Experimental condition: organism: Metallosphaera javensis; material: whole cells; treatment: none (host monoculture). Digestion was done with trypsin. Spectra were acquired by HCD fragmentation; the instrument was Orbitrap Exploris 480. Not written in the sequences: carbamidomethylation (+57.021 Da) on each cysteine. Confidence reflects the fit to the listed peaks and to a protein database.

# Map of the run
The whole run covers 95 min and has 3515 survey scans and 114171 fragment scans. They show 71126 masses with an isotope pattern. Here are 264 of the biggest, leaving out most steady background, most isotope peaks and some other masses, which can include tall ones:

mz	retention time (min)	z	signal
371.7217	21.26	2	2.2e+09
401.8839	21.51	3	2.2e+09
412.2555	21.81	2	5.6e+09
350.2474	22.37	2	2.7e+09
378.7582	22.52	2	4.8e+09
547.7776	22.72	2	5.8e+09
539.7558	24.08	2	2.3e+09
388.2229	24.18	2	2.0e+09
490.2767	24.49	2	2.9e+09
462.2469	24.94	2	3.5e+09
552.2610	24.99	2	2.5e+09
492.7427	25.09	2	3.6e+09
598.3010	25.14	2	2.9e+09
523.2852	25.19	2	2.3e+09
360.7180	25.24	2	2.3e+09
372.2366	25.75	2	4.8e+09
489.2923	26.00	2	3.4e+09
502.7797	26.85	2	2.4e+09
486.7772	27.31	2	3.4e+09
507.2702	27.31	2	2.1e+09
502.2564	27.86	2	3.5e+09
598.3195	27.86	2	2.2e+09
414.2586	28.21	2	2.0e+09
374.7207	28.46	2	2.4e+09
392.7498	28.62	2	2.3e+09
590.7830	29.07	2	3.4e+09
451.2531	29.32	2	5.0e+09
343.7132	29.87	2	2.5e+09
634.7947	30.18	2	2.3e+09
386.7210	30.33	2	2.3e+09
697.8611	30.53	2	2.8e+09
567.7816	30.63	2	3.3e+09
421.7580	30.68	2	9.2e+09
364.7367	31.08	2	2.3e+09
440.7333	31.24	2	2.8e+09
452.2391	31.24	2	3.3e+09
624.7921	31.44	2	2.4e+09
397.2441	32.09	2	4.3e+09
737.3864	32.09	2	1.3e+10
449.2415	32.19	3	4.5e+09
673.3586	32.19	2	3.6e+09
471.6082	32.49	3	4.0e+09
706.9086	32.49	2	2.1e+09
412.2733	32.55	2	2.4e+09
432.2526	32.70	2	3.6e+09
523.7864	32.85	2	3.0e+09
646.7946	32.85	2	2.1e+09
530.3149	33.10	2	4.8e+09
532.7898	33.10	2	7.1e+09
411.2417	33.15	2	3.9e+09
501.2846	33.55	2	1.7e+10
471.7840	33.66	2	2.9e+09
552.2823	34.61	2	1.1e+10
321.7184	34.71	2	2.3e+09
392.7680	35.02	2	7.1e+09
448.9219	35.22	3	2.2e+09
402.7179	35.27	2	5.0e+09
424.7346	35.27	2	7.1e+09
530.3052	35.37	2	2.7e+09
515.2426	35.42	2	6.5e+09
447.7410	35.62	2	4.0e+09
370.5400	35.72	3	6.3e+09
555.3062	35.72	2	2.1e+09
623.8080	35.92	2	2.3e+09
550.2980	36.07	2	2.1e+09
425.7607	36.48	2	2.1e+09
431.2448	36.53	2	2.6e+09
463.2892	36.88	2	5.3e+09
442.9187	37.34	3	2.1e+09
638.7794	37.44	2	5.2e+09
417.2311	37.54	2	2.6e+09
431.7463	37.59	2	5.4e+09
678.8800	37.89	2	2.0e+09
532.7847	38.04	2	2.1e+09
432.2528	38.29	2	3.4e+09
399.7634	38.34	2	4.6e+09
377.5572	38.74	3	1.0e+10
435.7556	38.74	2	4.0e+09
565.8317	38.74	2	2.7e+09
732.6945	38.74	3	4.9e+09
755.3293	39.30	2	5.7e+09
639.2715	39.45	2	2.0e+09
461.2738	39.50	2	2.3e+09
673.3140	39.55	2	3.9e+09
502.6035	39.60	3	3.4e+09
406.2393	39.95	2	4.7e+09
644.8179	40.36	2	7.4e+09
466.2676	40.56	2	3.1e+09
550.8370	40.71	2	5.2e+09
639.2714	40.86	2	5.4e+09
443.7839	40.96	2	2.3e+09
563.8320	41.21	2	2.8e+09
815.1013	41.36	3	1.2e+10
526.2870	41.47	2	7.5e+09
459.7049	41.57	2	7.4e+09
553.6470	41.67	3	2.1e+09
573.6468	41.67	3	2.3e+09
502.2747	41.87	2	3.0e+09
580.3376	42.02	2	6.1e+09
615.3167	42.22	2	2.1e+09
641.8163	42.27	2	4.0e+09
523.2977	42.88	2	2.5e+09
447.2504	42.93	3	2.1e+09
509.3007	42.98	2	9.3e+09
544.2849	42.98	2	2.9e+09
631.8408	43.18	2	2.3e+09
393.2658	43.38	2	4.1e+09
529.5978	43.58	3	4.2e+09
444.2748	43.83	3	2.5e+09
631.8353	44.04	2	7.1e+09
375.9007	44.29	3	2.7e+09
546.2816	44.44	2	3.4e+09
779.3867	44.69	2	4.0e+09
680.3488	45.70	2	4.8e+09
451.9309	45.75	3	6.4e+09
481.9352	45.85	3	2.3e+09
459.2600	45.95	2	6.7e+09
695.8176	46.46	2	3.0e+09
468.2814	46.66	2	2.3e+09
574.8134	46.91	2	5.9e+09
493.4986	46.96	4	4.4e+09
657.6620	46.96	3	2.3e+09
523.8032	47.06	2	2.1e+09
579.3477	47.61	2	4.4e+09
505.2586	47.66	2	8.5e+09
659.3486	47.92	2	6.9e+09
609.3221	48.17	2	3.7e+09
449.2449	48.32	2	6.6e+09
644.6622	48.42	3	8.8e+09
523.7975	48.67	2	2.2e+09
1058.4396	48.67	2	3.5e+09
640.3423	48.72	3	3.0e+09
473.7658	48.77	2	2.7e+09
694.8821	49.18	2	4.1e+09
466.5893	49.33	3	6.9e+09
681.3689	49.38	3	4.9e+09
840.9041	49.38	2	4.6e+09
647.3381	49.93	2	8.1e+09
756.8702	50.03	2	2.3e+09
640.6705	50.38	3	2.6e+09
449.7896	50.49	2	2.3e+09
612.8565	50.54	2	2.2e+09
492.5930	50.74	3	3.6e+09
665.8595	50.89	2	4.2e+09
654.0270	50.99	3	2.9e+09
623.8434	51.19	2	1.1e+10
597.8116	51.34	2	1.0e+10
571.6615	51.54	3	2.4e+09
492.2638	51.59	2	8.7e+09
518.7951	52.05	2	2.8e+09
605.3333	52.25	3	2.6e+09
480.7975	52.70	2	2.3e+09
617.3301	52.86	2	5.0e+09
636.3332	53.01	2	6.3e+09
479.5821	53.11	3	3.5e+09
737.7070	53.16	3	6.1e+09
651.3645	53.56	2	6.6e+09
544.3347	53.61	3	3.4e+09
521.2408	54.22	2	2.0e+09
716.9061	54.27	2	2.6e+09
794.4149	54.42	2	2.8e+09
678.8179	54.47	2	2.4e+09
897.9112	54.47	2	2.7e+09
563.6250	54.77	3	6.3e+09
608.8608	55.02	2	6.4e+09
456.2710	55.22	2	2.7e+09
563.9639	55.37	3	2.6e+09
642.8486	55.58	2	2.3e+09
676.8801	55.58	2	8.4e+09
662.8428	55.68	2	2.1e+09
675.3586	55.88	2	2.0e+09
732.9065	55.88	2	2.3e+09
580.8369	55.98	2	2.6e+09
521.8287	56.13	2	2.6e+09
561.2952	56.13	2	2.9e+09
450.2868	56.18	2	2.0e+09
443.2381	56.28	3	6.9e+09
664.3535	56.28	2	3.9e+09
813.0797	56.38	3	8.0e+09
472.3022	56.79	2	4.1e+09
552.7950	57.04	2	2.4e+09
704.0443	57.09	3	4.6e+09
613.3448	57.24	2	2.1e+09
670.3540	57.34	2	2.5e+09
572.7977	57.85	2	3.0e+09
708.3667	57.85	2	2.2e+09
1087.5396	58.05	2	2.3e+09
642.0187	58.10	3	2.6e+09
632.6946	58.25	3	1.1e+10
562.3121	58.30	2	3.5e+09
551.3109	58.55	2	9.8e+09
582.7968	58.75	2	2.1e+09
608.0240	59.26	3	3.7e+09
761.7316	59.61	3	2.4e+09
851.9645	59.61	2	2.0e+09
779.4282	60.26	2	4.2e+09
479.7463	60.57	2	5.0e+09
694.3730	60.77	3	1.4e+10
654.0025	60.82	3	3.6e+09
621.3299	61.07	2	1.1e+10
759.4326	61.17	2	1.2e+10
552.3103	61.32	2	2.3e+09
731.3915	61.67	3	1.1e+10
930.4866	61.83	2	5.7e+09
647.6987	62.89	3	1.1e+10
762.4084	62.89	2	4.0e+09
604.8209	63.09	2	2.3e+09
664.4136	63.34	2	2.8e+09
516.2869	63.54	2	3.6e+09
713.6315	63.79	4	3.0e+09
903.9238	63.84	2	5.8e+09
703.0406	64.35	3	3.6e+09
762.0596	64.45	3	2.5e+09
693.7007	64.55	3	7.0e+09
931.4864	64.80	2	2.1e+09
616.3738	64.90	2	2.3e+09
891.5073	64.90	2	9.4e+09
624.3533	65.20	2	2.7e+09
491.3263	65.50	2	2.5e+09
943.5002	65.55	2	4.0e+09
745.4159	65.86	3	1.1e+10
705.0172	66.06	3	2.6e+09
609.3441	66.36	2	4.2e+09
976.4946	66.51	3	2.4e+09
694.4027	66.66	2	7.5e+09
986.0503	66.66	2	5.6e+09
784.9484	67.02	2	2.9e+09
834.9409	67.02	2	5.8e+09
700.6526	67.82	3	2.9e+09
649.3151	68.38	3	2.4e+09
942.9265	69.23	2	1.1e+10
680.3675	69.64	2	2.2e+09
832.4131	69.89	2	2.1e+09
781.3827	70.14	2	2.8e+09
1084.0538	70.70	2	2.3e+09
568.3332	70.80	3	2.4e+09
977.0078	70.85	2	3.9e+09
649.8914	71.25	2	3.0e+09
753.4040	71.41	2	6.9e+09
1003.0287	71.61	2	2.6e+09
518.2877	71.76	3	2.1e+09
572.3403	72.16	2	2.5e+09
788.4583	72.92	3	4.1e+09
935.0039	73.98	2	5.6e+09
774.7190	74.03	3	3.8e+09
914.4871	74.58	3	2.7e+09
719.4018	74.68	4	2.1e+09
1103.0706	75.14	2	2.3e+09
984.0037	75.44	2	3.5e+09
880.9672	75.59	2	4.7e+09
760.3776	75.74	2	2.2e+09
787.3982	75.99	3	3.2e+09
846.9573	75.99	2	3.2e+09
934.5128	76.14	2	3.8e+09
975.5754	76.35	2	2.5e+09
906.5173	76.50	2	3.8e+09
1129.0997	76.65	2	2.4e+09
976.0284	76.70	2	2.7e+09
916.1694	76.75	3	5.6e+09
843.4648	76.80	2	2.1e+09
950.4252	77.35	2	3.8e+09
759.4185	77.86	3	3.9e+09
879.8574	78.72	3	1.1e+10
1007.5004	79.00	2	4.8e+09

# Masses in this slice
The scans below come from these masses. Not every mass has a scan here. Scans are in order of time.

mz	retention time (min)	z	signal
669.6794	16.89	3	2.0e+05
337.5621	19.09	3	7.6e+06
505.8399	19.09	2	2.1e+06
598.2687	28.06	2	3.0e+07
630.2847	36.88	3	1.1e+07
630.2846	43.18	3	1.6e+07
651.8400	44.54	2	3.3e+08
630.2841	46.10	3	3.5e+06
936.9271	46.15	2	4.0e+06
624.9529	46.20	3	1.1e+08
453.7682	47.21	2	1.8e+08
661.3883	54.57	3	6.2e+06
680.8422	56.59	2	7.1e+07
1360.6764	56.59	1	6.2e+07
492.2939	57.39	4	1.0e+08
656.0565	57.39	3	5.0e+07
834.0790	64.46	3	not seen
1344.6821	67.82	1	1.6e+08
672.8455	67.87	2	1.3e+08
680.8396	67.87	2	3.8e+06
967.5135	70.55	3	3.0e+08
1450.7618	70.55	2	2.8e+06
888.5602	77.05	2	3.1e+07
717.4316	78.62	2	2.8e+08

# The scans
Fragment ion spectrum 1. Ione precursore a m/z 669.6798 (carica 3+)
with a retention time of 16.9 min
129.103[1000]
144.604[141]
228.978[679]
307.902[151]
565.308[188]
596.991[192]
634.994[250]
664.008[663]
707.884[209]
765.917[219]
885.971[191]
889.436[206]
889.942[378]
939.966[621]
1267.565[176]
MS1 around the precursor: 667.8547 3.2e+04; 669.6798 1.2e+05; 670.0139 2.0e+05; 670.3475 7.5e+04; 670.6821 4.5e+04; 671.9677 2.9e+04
Leading candidate: unknown

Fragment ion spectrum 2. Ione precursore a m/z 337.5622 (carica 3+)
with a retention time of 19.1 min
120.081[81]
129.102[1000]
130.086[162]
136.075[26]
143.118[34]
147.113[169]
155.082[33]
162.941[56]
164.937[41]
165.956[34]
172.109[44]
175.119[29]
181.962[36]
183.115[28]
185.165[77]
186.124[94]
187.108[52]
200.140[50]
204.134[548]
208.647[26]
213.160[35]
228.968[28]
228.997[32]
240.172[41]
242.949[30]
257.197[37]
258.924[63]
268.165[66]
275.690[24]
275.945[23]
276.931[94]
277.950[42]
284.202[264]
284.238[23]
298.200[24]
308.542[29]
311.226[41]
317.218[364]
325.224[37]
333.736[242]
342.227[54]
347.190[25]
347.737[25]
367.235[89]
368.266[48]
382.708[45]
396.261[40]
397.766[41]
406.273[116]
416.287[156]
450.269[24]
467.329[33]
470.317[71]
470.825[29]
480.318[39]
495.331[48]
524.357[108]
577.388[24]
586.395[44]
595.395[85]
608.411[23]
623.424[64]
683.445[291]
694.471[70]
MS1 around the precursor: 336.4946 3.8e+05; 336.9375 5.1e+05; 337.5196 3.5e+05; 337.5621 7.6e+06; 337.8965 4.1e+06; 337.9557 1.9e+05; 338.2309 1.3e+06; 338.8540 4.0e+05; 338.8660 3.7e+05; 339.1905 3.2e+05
Leading candidate: AKKPGLVIGK
Confidence: 99%
Fragment annotation: 129.102 y1-H2O | 130.086 y1-NH3 | 147.113 y1 | 155.082 internal PG | 183.115 b2-NH3 | 185.165 internal LV-CO | 186.124 y2-H2O | 187.108 y2-NH3 | 200.140 b2 | 204.134 y2 | 208.647 y4^2 | 213.160 internal LV | 257.197 internal KK | 268.165 internal PGL | 298.200 b6^2 | 317.218 y3 | 342.227 y7^2 | 347.737 b7^2 | 367.235 internal PGLV | 396.261 internal KPGL | 406.273 y8^2 | 416.287 y4 | 470.317 y9^2 | 480.318 internal PGLVI | 577.388 b6-H2O | 586.395 y6 | 595.395 b6 | 683.445 y7

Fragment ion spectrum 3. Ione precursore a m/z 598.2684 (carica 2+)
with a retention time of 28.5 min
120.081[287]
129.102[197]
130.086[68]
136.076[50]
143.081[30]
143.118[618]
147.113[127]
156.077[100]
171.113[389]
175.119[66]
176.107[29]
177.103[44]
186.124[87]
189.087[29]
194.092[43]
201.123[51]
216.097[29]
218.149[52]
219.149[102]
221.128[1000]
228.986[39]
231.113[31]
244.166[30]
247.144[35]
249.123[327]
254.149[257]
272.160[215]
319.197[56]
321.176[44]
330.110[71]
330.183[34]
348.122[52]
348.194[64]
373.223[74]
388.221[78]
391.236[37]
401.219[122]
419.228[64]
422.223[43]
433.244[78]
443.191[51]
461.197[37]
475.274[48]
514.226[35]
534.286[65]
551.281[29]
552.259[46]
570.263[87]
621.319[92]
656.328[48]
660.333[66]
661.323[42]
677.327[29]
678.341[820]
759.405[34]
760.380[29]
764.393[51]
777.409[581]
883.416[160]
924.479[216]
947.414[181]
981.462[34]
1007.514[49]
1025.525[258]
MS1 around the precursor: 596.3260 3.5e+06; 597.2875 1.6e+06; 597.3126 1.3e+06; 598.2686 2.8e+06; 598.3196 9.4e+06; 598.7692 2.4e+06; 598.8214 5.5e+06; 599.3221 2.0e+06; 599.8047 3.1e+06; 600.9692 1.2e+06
Leading candidate: TFGSM[Oxidation]SFTSSK
Confidence: 99%
Fragment annotation: 120.081 imm(F) | 129.102 y1-H2O | 130.086 y1-NH3 | 147.113 y1 | 221.128 a2 | 231.113 b2-H2O | 249.123 b2 | 321.176 y3 | 422.223 y4 | 551.281 y5-H2O | 656.328 y6 | 883.416 y9-CH4SO | 947.414 y9

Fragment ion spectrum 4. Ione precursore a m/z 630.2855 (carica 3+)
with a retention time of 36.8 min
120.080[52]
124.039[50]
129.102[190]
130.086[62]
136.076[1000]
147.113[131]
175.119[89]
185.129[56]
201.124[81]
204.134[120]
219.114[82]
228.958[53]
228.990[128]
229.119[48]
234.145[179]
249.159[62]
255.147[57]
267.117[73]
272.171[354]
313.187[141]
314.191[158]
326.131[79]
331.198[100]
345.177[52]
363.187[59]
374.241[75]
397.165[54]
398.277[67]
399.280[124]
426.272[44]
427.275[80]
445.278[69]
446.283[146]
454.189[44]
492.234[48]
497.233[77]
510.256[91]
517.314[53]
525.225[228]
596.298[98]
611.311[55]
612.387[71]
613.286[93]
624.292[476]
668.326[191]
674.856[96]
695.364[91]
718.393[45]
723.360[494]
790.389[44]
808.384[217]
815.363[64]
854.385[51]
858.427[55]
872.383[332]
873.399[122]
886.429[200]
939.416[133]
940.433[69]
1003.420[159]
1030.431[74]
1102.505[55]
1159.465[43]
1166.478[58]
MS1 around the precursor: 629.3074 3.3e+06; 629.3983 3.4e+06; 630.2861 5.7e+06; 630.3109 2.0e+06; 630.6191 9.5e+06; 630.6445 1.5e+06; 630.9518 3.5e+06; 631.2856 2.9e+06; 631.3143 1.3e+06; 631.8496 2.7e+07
Leading candidate: MGHAGAVVYMGM[Oxidation]GTFESK
Confidence: 99%
Fragment annotation: 120.080 imm(F) | 129.102 y1-H2O | 130.086 y1-NH3 | 136.076 imm(Y) | 147.113 y1 | 234.145 y2 | 326.131 b3 | 345.177 y3-H2O | 363.187 y3 | 397.165 b4 | 454.189 b5 | 497.233 a6 | 510.256 y4 | 525.225 b6 | 596.298 a7 | 611.311 y5 | 624.292 b7 | 668.326 y6 | 695.364 a8 | 723.360 b8 | 808.384 y8-CH4SO | 815.363 y7 | 858.427 a9 | 872.383 y8 | 886.429 b9 | 1003.420 y9 | 1166.478 y10

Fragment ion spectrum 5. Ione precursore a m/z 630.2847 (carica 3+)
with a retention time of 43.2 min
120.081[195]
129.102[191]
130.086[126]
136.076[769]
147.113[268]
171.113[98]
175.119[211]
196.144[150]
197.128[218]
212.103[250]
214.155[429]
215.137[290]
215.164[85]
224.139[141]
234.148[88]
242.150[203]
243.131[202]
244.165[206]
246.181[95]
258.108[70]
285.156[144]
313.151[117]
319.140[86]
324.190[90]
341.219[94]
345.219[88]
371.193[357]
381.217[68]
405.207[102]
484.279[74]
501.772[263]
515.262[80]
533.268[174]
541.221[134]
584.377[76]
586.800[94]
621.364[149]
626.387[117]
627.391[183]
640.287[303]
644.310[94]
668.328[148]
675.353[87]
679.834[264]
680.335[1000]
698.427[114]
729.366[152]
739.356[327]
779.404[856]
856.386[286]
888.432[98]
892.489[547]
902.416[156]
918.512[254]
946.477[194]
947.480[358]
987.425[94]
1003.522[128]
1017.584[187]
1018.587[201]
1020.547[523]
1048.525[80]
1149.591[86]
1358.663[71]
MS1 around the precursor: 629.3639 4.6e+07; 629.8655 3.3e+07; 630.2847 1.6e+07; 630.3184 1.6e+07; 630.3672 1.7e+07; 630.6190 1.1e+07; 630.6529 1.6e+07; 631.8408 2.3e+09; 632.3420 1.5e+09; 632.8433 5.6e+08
Same precursor as scan 4, but 6 min later. A modification may sit on another residue here, which would move the fragments between the two sites. The peaks in common include that scan's y1, y2 and y6.
Leading candidate: M[Oxidation]GHAGAVVYMGMGTFESK
Confidence: 90%
Fragment annotation: 120.081 imm(F) | 129.102 y1-H2O | 130.086 y1-NH3 | 136.076 imm(Y) | 147.113 y1 | 234.148 y2 | 541.221 b6 | 640.287 b7 | 668.328 y6 | 675.353 b8-CH4SO | 739.356 b8 | 856.386 y8 | 902.416 b9 | 987.425 y9

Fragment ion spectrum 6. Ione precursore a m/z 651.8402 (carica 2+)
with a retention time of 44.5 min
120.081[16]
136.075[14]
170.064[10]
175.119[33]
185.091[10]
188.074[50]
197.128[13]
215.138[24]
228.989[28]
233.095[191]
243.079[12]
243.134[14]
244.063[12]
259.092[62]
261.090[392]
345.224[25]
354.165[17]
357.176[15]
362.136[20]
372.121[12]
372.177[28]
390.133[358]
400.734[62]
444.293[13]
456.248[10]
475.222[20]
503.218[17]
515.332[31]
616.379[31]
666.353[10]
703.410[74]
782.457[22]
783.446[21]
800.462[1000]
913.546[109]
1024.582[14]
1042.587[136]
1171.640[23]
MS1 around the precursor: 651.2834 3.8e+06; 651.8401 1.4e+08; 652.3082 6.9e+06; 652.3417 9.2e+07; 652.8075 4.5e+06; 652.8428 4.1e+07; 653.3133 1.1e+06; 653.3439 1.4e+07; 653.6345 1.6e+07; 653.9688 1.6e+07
Leading candidate: MEELPSTAVGIR
Confidence: 99%
Fragment annotation: 175.119 y1 | 185.091 internal PS | 215.138 internal EL-CO | 233.095 a2 | 243.079 b2-H2O | 243.134 internal EL | 259.092 internal EE | 261.090 b2 | 345.224 y3 | 354.165 internal EEL-H2O | 357.176 internal PSTA | 362.136 a3 | 372.121 b3-H2O | 372.177 internal EEL | 390.133 b3 | 400.734 y8^2 | 444.293 y4 | 456.248 internal PSTAV | 475.222 a4 | 503.218 b4 | 515.332 y5 | 616.379 y6 | 703.410 y7 | 782.457 y8-H2O | 800.462 y8 | 913.546 y9 | 1024.582 y10-H2O | 1042.587 y10 | 1171.640 y11

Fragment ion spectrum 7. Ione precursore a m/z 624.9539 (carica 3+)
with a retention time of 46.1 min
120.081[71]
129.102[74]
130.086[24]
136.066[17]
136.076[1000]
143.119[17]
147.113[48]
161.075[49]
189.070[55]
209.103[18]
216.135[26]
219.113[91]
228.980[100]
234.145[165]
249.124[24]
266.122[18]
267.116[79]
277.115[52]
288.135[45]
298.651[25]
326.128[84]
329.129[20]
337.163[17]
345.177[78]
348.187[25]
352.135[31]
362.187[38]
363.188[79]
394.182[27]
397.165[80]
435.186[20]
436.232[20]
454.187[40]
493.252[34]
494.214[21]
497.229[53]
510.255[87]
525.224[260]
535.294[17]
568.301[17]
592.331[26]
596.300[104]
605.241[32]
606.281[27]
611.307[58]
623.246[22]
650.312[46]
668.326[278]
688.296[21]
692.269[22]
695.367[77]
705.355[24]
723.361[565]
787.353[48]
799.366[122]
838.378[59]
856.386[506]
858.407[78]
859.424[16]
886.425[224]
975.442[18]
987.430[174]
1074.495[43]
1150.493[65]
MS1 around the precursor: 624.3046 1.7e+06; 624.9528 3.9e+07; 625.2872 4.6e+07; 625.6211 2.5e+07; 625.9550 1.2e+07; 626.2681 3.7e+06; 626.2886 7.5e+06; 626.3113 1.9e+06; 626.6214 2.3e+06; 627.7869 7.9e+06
Against scan 5, this peptide measures about 15.99 Da lighter. The peaks in common include scan 5's y1, y2, y6, y8 and y9. Shifted by that mass: scan 5's b6 to 525.224, b8 to 723.361, b9 to 886.425.
Leading candidate: MGHAGAVVYMGMGTFESK
Confidence: 99%
Fragment annotation: 120.081 imm(F) | 129.102 y1-H2O | 130.086 y1-NH3 | 136.076 imm(Y) | 147.113 y1 | 161.075 a2 | 189.070 b2 | 209.103 internal HA | 216.135 y2-H2O | 234.145 y2 | 249.124 internal TF | 326.128 b3 | 337.163 internal HAGA | 345.177 y3-H2O | 352.135 internal YMG | 362.187 b8^2 | 363.188 y3 | 394.182 internal VYM | 397.165 b4 | 435.186 internal GTFE | 454.187 b5 | 493.252 internal VVYM | 494.214 y9^2 | 497.229 a6 | 510.255 y4 | 525.224 b6 | 606.281 b7-H2O | 611.307 y5 | 650.312 y6-H2O | 668.326 y6 | 695.367 a8 | 705.355 b8-H2O | 723.361 b8 | 799.366 y7 | 838.378 y8-H2O | 856.386 y8 | 886.425 b9 | 987.430 y9 | 1074.495 b11 | 1150.493 y10

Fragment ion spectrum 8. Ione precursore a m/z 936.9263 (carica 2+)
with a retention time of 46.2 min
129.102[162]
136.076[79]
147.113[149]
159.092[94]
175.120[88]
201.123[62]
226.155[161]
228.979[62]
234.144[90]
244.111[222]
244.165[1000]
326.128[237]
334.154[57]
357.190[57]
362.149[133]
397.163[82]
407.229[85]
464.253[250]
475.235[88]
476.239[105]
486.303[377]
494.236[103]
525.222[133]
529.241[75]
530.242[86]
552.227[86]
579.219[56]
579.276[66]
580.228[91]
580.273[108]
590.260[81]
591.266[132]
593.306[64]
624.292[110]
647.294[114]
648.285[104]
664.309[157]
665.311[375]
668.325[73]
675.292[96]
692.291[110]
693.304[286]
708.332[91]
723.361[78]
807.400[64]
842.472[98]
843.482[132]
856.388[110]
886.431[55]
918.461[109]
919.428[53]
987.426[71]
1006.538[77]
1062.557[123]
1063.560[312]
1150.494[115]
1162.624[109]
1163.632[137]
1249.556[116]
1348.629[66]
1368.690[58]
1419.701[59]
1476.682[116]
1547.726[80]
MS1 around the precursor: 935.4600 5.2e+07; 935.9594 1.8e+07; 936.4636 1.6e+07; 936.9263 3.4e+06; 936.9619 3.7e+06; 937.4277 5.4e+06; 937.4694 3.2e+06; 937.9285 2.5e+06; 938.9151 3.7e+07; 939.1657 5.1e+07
Same neutral mass as scan 7, in a different charge state and at about the same time. Shared peaks include scan 7's b8, b9, y1, y2, y6, y8, y9 and y10.
Leading candidate: MGHAGAVVYMGMGTFESK
Confidence: 99%
Fragment annotation: 129.102 y1-H2O | 136.076 imm(Y) | 147.113 y1 | 234.144 y2 | 326.128 b3 | 397.163 b4 | 525.222 b6 | 624.292 b7 | 668.325 y6 | 723.361 b8 | 856.388 y8 | 886.431 b9 | 987.426 y9 | 1150.494 y10 | 1249.556 y11 | 1348.629 y12 | 1476.682 y14 | 1547.726 y15

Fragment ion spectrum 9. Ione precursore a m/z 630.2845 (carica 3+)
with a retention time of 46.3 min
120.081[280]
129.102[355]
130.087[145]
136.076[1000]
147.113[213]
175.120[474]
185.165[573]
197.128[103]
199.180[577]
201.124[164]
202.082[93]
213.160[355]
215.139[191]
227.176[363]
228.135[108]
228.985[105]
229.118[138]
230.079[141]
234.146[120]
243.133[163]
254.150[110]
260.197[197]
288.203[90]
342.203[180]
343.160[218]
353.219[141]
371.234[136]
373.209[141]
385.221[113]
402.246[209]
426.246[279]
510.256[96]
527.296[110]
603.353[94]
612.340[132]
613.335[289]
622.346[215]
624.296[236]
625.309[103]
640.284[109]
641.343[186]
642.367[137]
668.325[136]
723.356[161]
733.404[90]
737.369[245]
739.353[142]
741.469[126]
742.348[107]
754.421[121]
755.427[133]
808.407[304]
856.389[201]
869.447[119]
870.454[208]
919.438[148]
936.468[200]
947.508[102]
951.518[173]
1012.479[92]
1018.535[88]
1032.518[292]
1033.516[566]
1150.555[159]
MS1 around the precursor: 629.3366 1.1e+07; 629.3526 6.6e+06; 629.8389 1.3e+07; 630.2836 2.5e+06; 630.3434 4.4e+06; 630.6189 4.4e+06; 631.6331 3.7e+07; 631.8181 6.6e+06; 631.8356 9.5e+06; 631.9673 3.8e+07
Same precursor as scan 5, but 3 min later. A modification may sit on another residue here, which would move the fragments between the two sites. Recurring here: scan 5's y1, y2, y6 and y8.
Leading candidate: MGHAGAVVYM[Oxidation]GMGTFESK
Confidence: 85%
Other candidates: none of these - 15%
Fragment annotation: 120.081 imm(F) | 129.102 y1-H2O | 130.087 y1-NH3 | 136.076 imm(Y) | 147.113 y1 | 234.146 y2 | 510.256 y4 | 624.296 b7 | 668.325 y6 | 723.356 b8 | 856.389 y8

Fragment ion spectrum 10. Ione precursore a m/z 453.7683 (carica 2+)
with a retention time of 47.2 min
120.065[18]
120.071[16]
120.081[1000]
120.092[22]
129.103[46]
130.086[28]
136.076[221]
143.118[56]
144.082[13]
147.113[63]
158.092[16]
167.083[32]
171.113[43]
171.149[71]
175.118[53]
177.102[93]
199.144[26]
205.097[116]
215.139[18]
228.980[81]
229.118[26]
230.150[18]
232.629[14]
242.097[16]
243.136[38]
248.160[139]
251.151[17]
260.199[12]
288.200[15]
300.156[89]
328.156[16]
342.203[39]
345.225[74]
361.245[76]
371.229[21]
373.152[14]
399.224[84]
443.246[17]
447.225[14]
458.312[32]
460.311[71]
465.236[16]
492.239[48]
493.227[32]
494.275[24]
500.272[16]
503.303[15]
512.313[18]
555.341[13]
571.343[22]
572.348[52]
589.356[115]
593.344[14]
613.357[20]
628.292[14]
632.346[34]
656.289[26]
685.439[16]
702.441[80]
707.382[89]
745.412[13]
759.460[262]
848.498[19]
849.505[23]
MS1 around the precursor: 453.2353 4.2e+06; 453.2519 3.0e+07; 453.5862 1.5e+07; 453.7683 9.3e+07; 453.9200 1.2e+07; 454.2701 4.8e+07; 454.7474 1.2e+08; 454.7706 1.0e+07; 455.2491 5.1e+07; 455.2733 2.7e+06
Leading candidate: FGLEVITK
Confidence: 99%
Fragment annotation: 120.081 imm(F) | 129.103 y1-H2O | 130.086 y1-NH3 | 143.118 internal GL-CO | 147.113 y1 | 171.113 internal GL | 177.102 a2 | 205.097 b2 | 215.139 internal IT | 229.118 internal EV | 230.150 y2-H2O | 243.136 internal LE | 248.160 y2 | 300.156 internal GLE | 342.203 internal LEV | 361.245 y3 | 371.229 y7-H2O^2 | 399.224 internal GLEV | 447.225 b4 | 460.311 y4 | 571.343 y5-H2O | 589.356 y5 | 702.441 y6 | 759.460 y7

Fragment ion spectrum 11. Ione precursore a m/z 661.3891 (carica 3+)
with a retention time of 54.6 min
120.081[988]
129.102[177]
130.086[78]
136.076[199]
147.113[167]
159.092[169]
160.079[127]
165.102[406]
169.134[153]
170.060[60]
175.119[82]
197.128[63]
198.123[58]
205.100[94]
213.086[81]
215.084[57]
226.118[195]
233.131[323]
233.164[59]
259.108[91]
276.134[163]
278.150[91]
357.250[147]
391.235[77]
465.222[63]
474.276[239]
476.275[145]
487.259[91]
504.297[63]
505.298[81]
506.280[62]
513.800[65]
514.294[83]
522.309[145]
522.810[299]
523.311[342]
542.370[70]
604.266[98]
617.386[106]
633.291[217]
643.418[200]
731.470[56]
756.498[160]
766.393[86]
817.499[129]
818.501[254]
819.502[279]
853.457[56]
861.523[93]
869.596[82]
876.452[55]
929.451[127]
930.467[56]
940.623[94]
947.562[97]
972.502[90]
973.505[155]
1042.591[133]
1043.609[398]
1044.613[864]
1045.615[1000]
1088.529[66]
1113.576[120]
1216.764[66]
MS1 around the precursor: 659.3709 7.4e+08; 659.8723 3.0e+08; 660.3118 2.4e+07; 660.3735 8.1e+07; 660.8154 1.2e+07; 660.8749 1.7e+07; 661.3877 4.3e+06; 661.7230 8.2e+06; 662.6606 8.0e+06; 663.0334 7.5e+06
Leading candidate: M[Oxidation]IPSHAIYLALLTGKPIK
Confidence: 99%
Fragment annotation: 129.102 y1-H2O | 130.086 y1-NH3 | 136.076 imm(Y) | 147.113 y1 | 197.128 b2-CH4SO | 233.131 a2 | 357.250 y3 | 465.222 b8^2 | 542.370 y5 | 643.418 y6 | 756.498 y7 | 766.393 b7 | 853.457 b16-NH3^2 | 861.523 y16^2 | 869.596 y8 | 929.451 b8 | 940.623 y9 | 1113.576 b10 | 1216.764 y11

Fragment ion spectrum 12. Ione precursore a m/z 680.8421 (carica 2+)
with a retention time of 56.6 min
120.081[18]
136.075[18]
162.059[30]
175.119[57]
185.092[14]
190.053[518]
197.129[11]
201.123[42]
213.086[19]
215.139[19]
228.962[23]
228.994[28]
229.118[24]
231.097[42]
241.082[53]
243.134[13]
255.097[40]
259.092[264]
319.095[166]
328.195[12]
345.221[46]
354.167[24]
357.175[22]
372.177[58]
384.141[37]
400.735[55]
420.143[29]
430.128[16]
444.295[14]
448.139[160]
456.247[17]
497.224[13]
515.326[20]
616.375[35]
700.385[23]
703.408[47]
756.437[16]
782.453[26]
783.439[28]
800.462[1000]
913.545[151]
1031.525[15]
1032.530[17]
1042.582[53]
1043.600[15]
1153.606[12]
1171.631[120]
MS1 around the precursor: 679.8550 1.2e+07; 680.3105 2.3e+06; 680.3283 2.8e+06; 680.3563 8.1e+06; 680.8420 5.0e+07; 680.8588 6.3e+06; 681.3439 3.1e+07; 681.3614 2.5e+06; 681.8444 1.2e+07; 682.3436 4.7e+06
Compared with scan 6, the neutral mass is about 58.00 Da heavier. Recurring here: scan 6's y5, y6, y7, y8, y8^2, y9, y10 and y11. Moved by the same mass: that scan's b2 to 319.095, b3 to 448.139.
Leading candidate: [Acetyl]-M[Oxidation]EELPSTAVGIR
Confidence: 99%
Fragment annotation: 162.059 a1 | 175.119 y1 | 185.092 internal PS | 190.053 b1 | 215.139 internal EL-CO | 231.097 internal EE-CO | 241.082 internal EE-H2O | 243.134 internal EL | 255.097 b2-CH4SO | 259.092 internal EE | 319.095 b2 | 328.195 y3-NH3 | 345.221 y3 | 354.167 internal EEL-H2O | 357.175 internal PSTA | 372.177 internal EEL | 384.141 b3-CH4SO | 400.735 y8^2 | 420.143 a3 | 430.128 b3-H2O | 444.295 y4 | 448.139 b3 | 456.247 internal PSTAV | 497.224 b4-CH4SO | 515.326 y5 | 616.375 y6 | 703.408 y7 | 782.453 y8-H2O | 783.439 y8-NH3 | 800.462 y8 | 913.545 y9 | 1042.582 y10 | 1153.606 y11-H2O | 1171.631 y11

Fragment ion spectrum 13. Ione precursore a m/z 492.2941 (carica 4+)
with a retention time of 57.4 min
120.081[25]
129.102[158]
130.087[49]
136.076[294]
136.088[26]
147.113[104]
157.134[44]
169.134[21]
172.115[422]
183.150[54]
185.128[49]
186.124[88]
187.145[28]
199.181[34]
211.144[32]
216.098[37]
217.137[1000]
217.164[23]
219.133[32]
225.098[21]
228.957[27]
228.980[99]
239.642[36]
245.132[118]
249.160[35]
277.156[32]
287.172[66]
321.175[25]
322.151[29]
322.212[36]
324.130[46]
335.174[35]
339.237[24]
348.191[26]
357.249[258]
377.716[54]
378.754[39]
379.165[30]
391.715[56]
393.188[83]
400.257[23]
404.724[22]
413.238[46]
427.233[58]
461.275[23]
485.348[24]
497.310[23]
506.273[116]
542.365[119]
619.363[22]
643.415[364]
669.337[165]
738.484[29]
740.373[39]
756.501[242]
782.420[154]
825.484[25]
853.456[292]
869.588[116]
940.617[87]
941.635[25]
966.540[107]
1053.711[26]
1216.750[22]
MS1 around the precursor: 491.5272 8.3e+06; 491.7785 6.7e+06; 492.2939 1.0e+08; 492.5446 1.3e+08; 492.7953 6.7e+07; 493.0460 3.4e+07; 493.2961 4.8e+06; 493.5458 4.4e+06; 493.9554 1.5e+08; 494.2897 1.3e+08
Relative to scan 11, this peptide measures about 16.00 Da lighter. Recurring here: that scan's y1, y3, y5, y6, y7, y8, y9 and y11.
Leading candidate: MIPSHAIYLALLTGKPIK
Confidence: 99%
Fragment annotation: 129.102 y1-H2O | 130.087 y1-NH3 | 136.076 imm(Y) | 147.113 y1 | 157.134 internal AI-CO | 183.150 internal IP-CO | 185.128 internal AI | 186.124 internal GK | 211.144 internal IP | 217.137 a2 | 225.098 internal SH | 245.132 b2 | 249.160 internal IY-CO | 277.156 internal IY | 287.172 internal TGK | 322.151 internal PSH | 322.212 y6^2 | 339.237 y3-H2O | 348.191 internal AIY | 357.249 y3 | 378.754 y7^2 | 393.188 internal PSHA | 400.257 internal LTGK | 461.275 internal AIYL | 485.348 y4 | 506.273 internal PSHAI | 542.365 y5 | 643.415 y6 | 669.337 internal PSHAIY | 738.484 y7-H2O | 756.501 y7 | 869.588 y8 | 940.617 y9 | 1053.711 y10 | 1216.750 y11

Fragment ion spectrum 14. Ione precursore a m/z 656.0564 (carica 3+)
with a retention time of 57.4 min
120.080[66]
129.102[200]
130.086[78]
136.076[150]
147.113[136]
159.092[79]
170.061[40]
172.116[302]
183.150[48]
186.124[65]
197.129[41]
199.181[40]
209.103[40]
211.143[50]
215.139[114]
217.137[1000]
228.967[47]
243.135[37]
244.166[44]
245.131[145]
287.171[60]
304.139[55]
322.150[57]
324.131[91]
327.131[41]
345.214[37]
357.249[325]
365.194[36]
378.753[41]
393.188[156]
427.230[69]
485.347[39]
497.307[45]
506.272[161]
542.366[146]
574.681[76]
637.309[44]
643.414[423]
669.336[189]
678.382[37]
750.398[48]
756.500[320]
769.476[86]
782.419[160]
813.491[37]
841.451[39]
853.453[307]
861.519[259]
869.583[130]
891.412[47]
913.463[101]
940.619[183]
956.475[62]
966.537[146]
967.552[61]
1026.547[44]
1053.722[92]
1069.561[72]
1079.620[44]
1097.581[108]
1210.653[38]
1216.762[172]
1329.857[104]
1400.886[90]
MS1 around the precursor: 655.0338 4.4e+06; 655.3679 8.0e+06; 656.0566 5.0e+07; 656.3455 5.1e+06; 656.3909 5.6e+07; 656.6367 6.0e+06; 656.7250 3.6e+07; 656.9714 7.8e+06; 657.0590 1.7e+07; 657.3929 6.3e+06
Same neutral mass as scan 13, in a different charge state and at about the same time. Recurring here: that scan's y4, y5, y6, y7, y7^2, y8, y9 and y11.
Leading candidate: MIPSHAIYLALLTGKPIK
Confidence: 99%
Fragment annotation: 129.102 y1-H2O | 130.086 y1-NH3 | 136.076 imm(Y) | 147.113 y1 | 183.150 internal IP-CO | 186.124 internal GK | 197.129 internal LT-H2O | 209.103 internal HA | 211.143 internal IP | 215.139 internal LT | 217.137 a2 | 245.131 b2 | 287.171 internal TGK | 304.139 internal PSH-H2O | 322.150 internal PSH | 357.249 y3 | 378.753 y7^2 | 393.188 internal PSHA | 485.347 y4 | 506.272 internal PSHAI | 542.366 y5 | 574.681 y16^3 | 637.309 b6 | 643.414 y6 | 669.336 internal PSHAIY | 750.398 b7 | 756.500 y7 | 769.476 y14^2 | 861.519 y16^2 | 869.583 y8 | 913.463 b8 | 940.619 y9 | 1026.547 b9 | 1097.581 b10 | 1210.653 b11 | 1216.762 y11 | 1329.857 y12 | 1400.886 y13
Likely interfering peptide: ELLDYYGITPK (2+, m/z 656.34): 243.135 b2 | 244.166 y2 | 345.214 y3 | 678.382 y6 | 841.451 y7 | 956.475 y8 | 1069.561 y9

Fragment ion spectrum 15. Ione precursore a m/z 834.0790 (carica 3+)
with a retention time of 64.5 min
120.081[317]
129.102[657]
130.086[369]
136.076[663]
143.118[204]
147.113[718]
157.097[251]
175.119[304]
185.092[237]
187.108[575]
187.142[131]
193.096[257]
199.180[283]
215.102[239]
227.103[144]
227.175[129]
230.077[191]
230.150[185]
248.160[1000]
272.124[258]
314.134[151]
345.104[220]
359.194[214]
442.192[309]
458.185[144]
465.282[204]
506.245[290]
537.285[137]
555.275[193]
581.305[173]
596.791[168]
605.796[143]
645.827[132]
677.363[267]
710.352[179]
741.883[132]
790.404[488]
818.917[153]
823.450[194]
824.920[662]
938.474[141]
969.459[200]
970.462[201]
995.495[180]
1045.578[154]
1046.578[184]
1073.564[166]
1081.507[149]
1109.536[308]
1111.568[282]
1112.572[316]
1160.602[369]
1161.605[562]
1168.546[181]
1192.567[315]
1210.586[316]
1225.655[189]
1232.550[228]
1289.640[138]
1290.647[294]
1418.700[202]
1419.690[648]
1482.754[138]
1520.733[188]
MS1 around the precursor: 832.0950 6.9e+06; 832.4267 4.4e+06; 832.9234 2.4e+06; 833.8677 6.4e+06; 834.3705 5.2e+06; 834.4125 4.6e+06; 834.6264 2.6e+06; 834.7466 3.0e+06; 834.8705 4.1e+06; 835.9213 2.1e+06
Leading candidate: unassigned

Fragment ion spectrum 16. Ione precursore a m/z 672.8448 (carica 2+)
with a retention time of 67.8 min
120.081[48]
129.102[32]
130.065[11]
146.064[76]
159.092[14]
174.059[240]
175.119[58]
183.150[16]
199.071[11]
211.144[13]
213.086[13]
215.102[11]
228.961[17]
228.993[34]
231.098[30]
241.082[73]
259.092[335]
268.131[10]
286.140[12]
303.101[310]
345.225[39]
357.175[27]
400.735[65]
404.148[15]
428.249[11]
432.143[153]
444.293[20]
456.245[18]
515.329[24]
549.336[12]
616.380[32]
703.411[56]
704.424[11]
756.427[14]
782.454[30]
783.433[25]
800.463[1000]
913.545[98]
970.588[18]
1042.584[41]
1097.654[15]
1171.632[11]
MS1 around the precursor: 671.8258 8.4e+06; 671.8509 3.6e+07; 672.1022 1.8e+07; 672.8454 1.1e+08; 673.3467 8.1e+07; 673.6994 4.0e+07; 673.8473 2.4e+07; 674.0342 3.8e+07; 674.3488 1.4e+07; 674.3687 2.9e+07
Against scan 12, the neutral mass is about 15.99 Da lighter. Recurring here: scan 12's y5, y6, y7, y8, y8^2, y9, y10 and y11. Shifted by that mass: scan 12's b1 to 174.059, b2 to 303.101, b3 to 432.143.
Leading candidate: [Acetyl]-MEELPSTAVGIR
Confidence: 99%
Fragment annotation: 146.064 a1 | 174.059 b1 | 175.119 y1 | 183.150 internal LP-CO | 211.144 internal LP | 231.098 internal EE-CO | 241.082 internal EE-H2O | 259.092 internal EE | 268.131 internal PST-H2O | 286.140 internal PST | 303.101 b2 | 345.225 y3 | 357.175 internal PSTA | 400.735 y8^2 | 404.148 a3 | 432.143 b3 | 444.293 y4 | 456.245 internal PSTAV | 515.329 y5 | 616.380 y6 | 703.411 y7 | 782.454 y8-H2O | 783.433 y8-NH3 | 800.463 y8 | 913.545 y9 | 1042.584 y10 | 1171.632 y11

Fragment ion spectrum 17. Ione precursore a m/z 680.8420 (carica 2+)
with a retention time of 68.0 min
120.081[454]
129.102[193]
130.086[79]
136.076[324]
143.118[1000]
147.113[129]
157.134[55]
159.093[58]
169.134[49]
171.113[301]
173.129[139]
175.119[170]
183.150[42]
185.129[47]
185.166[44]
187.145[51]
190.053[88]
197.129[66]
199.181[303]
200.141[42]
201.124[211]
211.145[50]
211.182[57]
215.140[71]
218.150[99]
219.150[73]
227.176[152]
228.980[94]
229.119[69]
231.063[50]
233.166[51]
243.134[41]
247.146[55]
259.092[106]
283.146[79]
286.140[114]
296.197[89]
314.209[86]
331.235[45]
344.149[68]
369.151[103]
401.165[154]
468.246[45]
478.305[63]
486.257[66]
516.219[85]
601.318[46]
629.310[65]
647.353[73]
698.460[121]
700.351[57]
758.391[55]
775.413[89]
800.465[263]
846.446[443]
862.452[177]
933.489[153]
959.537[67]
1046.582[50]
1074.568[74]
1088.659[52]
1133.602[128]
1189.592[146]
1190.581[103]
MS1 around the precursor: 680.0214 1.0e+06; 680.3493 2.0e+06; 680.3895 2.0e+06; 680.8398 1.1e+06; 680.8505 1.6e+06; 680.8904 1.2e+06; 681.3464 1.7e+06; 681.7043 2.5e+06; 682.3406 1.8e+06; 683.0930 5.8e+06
Same precursor as scan 12, but 11 min later. Recurring here: scan 12's b1, y1 and y8.
Leading candidate: [Acetyl]-M[Oxidation]EELPSTAVGIR
Confidence: 90%
Fragment annotation: 175.119 y1 | 190.053 b1 | 800.465 y8
Likely interfering peptide: LLSLAGSLEELSK (2+, m/z 680.39): 147.113 y1 | 227.176 b2 | 314.209 b3 | 862.452 y8 | 933.489 y9 | 1133.602 y11

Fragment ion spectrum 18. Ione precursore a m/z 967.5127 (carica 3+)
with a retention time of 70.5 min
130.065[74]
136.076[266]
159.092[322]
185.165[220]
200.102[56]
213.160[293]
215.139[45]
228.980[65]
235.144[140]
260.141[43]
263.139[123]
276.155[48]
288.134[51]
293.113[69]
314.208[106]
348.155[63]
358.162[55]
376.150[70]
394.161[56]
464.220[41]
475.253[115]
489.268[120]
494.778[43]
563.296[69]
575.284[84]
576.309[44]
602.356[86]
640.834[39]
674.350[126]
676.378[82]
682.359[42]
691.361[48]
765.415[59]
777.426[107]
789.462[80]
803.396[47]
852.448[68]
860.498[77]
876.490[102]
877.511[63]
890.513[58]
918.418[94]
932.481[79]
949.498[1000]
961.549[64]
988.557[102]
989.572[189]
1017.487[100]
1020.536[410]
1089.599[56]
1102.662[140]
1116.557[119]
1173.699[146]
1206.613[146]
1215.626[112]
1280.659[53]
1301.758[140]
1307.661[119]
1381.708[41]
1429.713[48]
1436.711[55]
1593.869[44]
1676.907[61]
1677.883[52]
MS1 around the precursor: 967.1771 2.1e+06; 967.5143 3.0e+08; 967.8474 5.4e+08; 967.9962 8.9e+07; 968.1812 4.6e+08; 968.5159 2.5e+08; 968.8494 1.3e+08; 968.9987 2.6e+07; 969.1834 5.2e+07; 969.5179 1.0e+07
Leading candidate: VLTPAASHVILAQYETWAPSYLNVEK
Confidence: 99%
Fragment annotation: 136.076 imm(Y) | 159.092 imm(W) | 185.165 a2 | 200.102 internal AQ | 213.160 b2 | 215.139 internal LT | 260.141 internal TW-CO | 276.155 y2 | 288.134 internal TW | 293.113 internal YE | 314.208 b3 | 348.155 internal PSY | 376.150 internal YET-H2O | 394.161 internal YET | 475.253 y8^2 | 489.268 y4 | 563.296 internal PAASHV | 575.284 internal PSYLN | 602.356 y5 | 674.350 internal PSYLNV | 765.415 y6 | 777.426 b8 | 852.448 y7 | 876.490 b9 | 932.481 y8-NH3 | 949.498 y8 | 989.572 b10 | 1020.536 y9 | 1102.662 b11 | 1173.699 b12 | 1206.613 y10 | 1301.758 b13 | 1307.661 y11 | 1436.711 y12 | 1593.869 b15 | 1676.907 b16-H2O | 1677.883 b16-NH3
Likely interfering peptide: YVLEDVVVVYQESYTK (2+, m/z 967.49): 263.139 b2 | 918.418 y7 | 1017.487 y8 | 1116.557 y9 | 1215.626 y10 | 1429.713 y12

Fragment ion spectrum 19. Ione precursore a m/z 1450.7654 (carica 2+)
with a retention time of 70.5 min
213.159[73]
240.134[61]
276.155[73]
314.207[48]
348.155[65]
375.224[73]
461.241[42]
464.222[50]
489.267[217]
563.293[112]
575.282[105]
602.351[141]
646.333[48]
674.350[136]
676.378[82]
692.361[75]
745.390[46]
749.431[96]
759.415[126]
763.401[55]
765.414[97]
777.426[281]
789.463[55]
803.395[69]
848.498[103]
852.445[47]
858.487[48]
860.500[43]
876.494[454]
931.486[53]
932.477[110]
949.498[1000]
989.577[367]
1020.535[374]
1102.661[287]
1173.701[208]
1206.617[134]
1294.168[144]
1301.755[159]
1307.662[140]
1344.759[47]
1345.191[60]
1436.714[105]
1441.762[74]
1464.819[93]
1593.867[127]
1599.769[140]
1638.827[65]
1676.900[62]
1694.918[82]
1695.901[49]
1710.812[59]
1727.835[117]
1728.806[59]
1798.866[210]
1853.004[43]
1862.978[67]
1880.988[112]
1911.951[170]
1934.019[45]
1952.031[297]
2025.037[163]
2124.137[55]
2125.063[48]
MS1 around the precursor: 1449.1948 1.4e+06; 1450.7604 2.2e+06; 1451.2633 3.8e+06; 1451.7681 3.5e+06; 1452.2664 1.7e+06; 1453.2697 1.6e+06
The same neutral mass as scan 18, at another charge and at about the same time. Recurring here: scan 18's y5, y6, y7, y8, y9, y10, y11 and y12.
Leading candidate: VLTPAASHVILAQYETWAPSYLNVEK
Confidence: 99%
Fragment annotation: 213.159 b2 | 240.134 internal PAA | 276.155 y2 | 314.207 b3 | 348.155 internal PSY | 375.224 y3 | 461.241 internal PSYL | 464.222 internal PAASH | 489.267 y4 | 563.293 internal PAASHV | 575.282 internal PSYLN | 602.351 y5 | 674.350 internal PSYLNV | 749.431 a8 | 759.415 b8-H2O | 765.414 y6 | 777.426 b8 | 848.498 a9 | 852.445 y7 | 858.487 b9-H2O | 876.494 b9 | 931.486 y8-H2O | 932.477 y8-NH3 | 949.498 y8 | 989.577 b10 | 1020.535 y9 | 1102.661 b11 | 1173.701 b12 | 1206.617 y10 | 1294.168 y23^2 | 1301.755 b13 | 1307.662 y11 | 1436.714 y12 | 1441.762 prec-H2O^2 | 1464.819 b14 | 1593.867 b15 | 1599.769 y13 | 1676.900 b16-H2O | 1694.918 b16 | 1710.812 y14-NH3 | 1727.835 y14 | 1798.866 y15 | 1853.004 a17 | 1862.978 b17-H2O | 1880.988 b17 | 1911.951 y16 | 1934.019 b18-H2O | 1952.031 b18 | 2025.037 y17

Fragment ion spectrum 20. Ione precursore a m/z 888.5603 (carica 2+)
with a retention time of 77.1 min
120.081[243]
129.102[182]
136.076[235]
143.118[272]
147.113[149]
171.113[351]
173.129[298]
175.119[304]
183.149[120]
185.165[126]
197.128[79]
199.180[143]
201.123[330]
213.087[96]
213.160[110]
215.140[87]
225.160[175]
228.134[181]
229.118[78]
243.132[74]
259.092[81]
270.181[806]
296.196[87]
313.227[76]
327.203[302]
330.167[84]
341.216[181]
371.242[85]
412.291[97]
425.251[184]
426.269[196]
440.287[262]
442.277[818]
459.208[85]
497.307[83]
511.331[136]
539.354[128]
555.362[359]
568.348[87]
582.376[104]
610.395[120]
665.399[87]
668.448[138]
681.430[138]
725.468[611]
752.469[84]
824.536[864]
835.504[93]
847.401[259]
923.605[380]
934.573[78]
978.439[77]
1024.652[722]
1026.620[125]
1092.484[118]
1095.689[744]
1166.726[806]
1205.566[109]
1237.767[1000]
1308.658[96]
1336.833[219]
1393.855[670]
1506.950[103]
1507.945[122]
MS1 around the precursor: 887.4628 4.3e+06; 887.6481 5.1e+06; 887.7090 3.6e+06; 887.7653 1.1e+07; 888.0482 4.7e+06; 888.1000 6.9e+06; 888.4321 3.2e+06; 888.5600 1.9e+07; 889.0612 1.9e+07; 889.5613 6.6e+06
Leading candidate: GIVIGVAAATVVGIIPGLR
Confidence: 99%
Fragment annotation: 143.118 a2 | 171.113 b2 | 173.129 internal TV-CO | 175.119 y1 | 185.165 internal IV-CO | 201.123 internal TV | 213.160 internal IV | 228.134 internal GVA | 270.181 b3 | 412.291 a5 | 425.251 y4-NH3 | 440.287 b5 | 442.277 y4 | 539.354 b6 | 555.362 y5 | 610.395 b7 | 668.448 y6 | 681.430 b8 | 725.468 y7 | 752.469 b9 | 824.536 y8 | 835.504 b10-H2O | 923.605 y9 | 934.573 b11-H2O | 1024.652 y10 | 1095.689 y11 | 1166.726 y12 | 1237.767 y13 | 1336.833 y14 | 1393.855 y15 | 1506.950 y16 | 1507.945 y16 13C

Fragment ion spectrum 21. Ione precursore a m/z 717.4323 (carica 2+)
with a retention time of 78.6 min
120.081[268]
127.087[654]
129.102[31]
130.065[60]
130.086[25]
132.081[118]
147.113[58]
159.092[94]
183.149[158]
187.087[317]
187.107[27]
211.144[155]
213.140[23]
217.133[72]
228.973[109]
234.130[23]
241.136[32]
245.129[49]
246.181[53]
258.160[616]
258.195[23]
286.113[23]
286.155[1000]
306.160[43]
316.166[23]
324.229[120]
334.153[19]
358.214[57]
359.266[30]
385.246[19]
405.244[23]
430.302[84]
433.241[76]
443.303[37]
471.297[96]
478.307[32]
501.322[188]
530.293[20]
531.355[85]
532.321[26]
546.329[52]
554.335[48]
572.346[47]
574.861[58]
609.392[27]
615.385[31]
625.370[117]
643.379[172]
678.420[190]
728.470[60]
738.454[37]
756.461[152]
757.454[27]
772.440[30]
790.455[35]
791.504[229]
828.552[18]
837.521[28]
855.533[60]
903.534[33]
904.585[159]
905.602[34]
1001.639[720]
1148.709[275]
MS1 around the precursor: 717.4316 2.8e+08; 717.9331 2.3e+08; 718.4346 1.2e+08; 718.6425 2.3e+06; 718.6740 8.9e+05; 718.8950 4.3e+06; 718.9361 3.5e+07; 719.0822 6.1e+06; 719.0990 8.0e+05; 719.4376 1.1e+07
Leading candidate: VWFPLLFTALVK
Confidence: 99%
Fragment annotation: 120.081 imm(F) | 129.102 y1-H2O | 130.086 y1-NH3 | 147.113 y1 | 159.092 imm(W) | 183.149 internal PL-CO | 211.144 internal PL | 217.133 internal FP-CO | 245.129 internal FP | 246.181 y2 | 258.160 a2 | 286.155 b2 | 306.160 internal WF-CO | 324.229 internal PLL | 334.153 internal WF | 358.214 internal FPL | 359.266 y3 | 385.246 internal TALV | 430.302 y4 | 471.297 internal FPLL | 501.322 y9^2 | 531.355 y5 | 572.346 internal PLLFT | 574.861 y10^2 | 643.379 internal PLLFTA | 678.420 y6 | 791.504 y7 | 904.585 y8 | 1001.639 y9 | 1148.709 y10

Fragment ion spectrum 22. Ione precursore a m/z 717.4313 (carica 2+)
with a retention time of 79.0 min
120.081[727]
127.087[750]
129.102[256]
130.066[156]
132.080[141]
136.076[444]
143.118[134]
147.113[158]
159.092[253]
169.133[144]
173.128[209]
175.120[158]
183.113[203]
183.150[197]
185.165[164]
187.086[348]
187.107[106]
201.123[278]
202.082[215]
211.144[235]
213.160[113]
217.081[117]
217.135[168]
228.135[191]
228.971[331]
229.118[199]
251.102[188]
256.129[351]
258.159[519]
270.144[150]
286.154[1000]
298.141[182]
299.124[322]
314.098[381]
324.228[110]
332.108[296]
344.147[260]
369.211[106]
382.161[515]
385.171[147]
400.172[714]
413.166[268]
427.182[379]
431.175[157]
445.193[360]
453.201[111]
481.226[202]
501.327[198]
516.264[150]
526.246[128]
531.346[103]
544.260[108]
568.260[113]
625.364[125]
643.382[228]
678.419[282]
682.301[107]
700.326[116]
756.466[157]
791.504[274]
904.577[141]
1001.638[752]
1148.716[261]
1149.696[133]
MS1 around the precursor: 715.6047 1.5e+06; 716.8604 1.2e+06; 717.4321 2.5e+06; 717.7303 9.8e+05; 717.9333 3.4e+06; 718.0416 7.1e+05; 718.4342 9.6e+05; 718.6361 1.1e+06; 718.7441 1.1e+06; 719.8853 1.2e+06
Same precursor as scan 21 and at about the same time. Recurring here: that scan's y1, y5, y6, y7, y8, y9, y9^2 and y10.
Leading candidate: VWFPLLFTALVK
Confidence: 99%
Fragment annotation: 120.081 imm(F) | 129.102 y1-H2O | 147.113 y1 | 159.092 imm(W) | 258.159 a2 | 286.154 b2 | 324.228 internal PLL | 501.327 y9^2 | 531.346 y5 | 643.382 internal PLLFTA | 678.419 y6 | 791.504 y7 | 904.577 y8 | 1001.638 y9 | 1148.716 y10

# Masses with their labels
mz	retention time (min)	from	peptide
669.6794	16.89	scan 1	unlabelled
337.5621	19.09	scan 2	AKKPGLVIGK
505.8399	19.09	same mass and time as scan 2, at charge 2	AKKPGLVIGK
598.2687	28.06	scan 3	TFGSM[Oxidation]SFTSSK
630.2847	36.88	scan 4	MGHAGAVVYMGM[Oxidation]GTFESK
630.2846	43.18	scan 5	M[Oxidation]GHAGAVVYMGMGTFESK
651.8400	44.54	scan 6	MEELPSTAVGIR
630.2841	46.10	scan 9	MGHAGAVVYM[Oxidation]GMGTFESK
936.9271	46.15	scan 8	MGHAGAVVYMGMGTFESK
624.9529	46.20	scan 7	MGHAGAVVYMGMGTFESK
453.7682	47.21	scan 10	FGLEVITK
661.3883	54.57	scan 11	M[Oxidation]IPSHAIYLALLTGKPIK
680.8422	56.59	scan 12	[Acetyl]-M[Oxidation]EELPSTAVGIR
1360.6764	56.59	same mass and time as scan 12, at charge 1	[Acetyl]-M[Oxidation]EELPSTAVGIR
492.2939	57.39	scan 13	MIPSHAIYLALLTGKPIK
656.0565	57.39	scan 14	MIPSHAIYLALLTGKPIK
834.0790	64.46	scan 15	unlabelled
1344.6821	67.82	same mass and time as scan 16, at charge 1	[Acetyl]-MEELPSTAVGIR
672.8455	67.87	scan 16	[Acetyl]-MEELPSTAVGIR
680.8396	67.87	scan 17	[Acetyl]-M[Oxidation]EELPSTAVGIR
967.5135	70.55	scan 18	VLTPAASHVILAQYETWAPSYLNVEK
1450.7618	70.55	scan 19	VLTPAASHVILAQYETWAPSYLNVEK
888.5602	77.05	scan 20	GIVIGVAAATVVGIIPGLR
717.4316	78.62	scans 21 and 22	VWFPLLFTALVK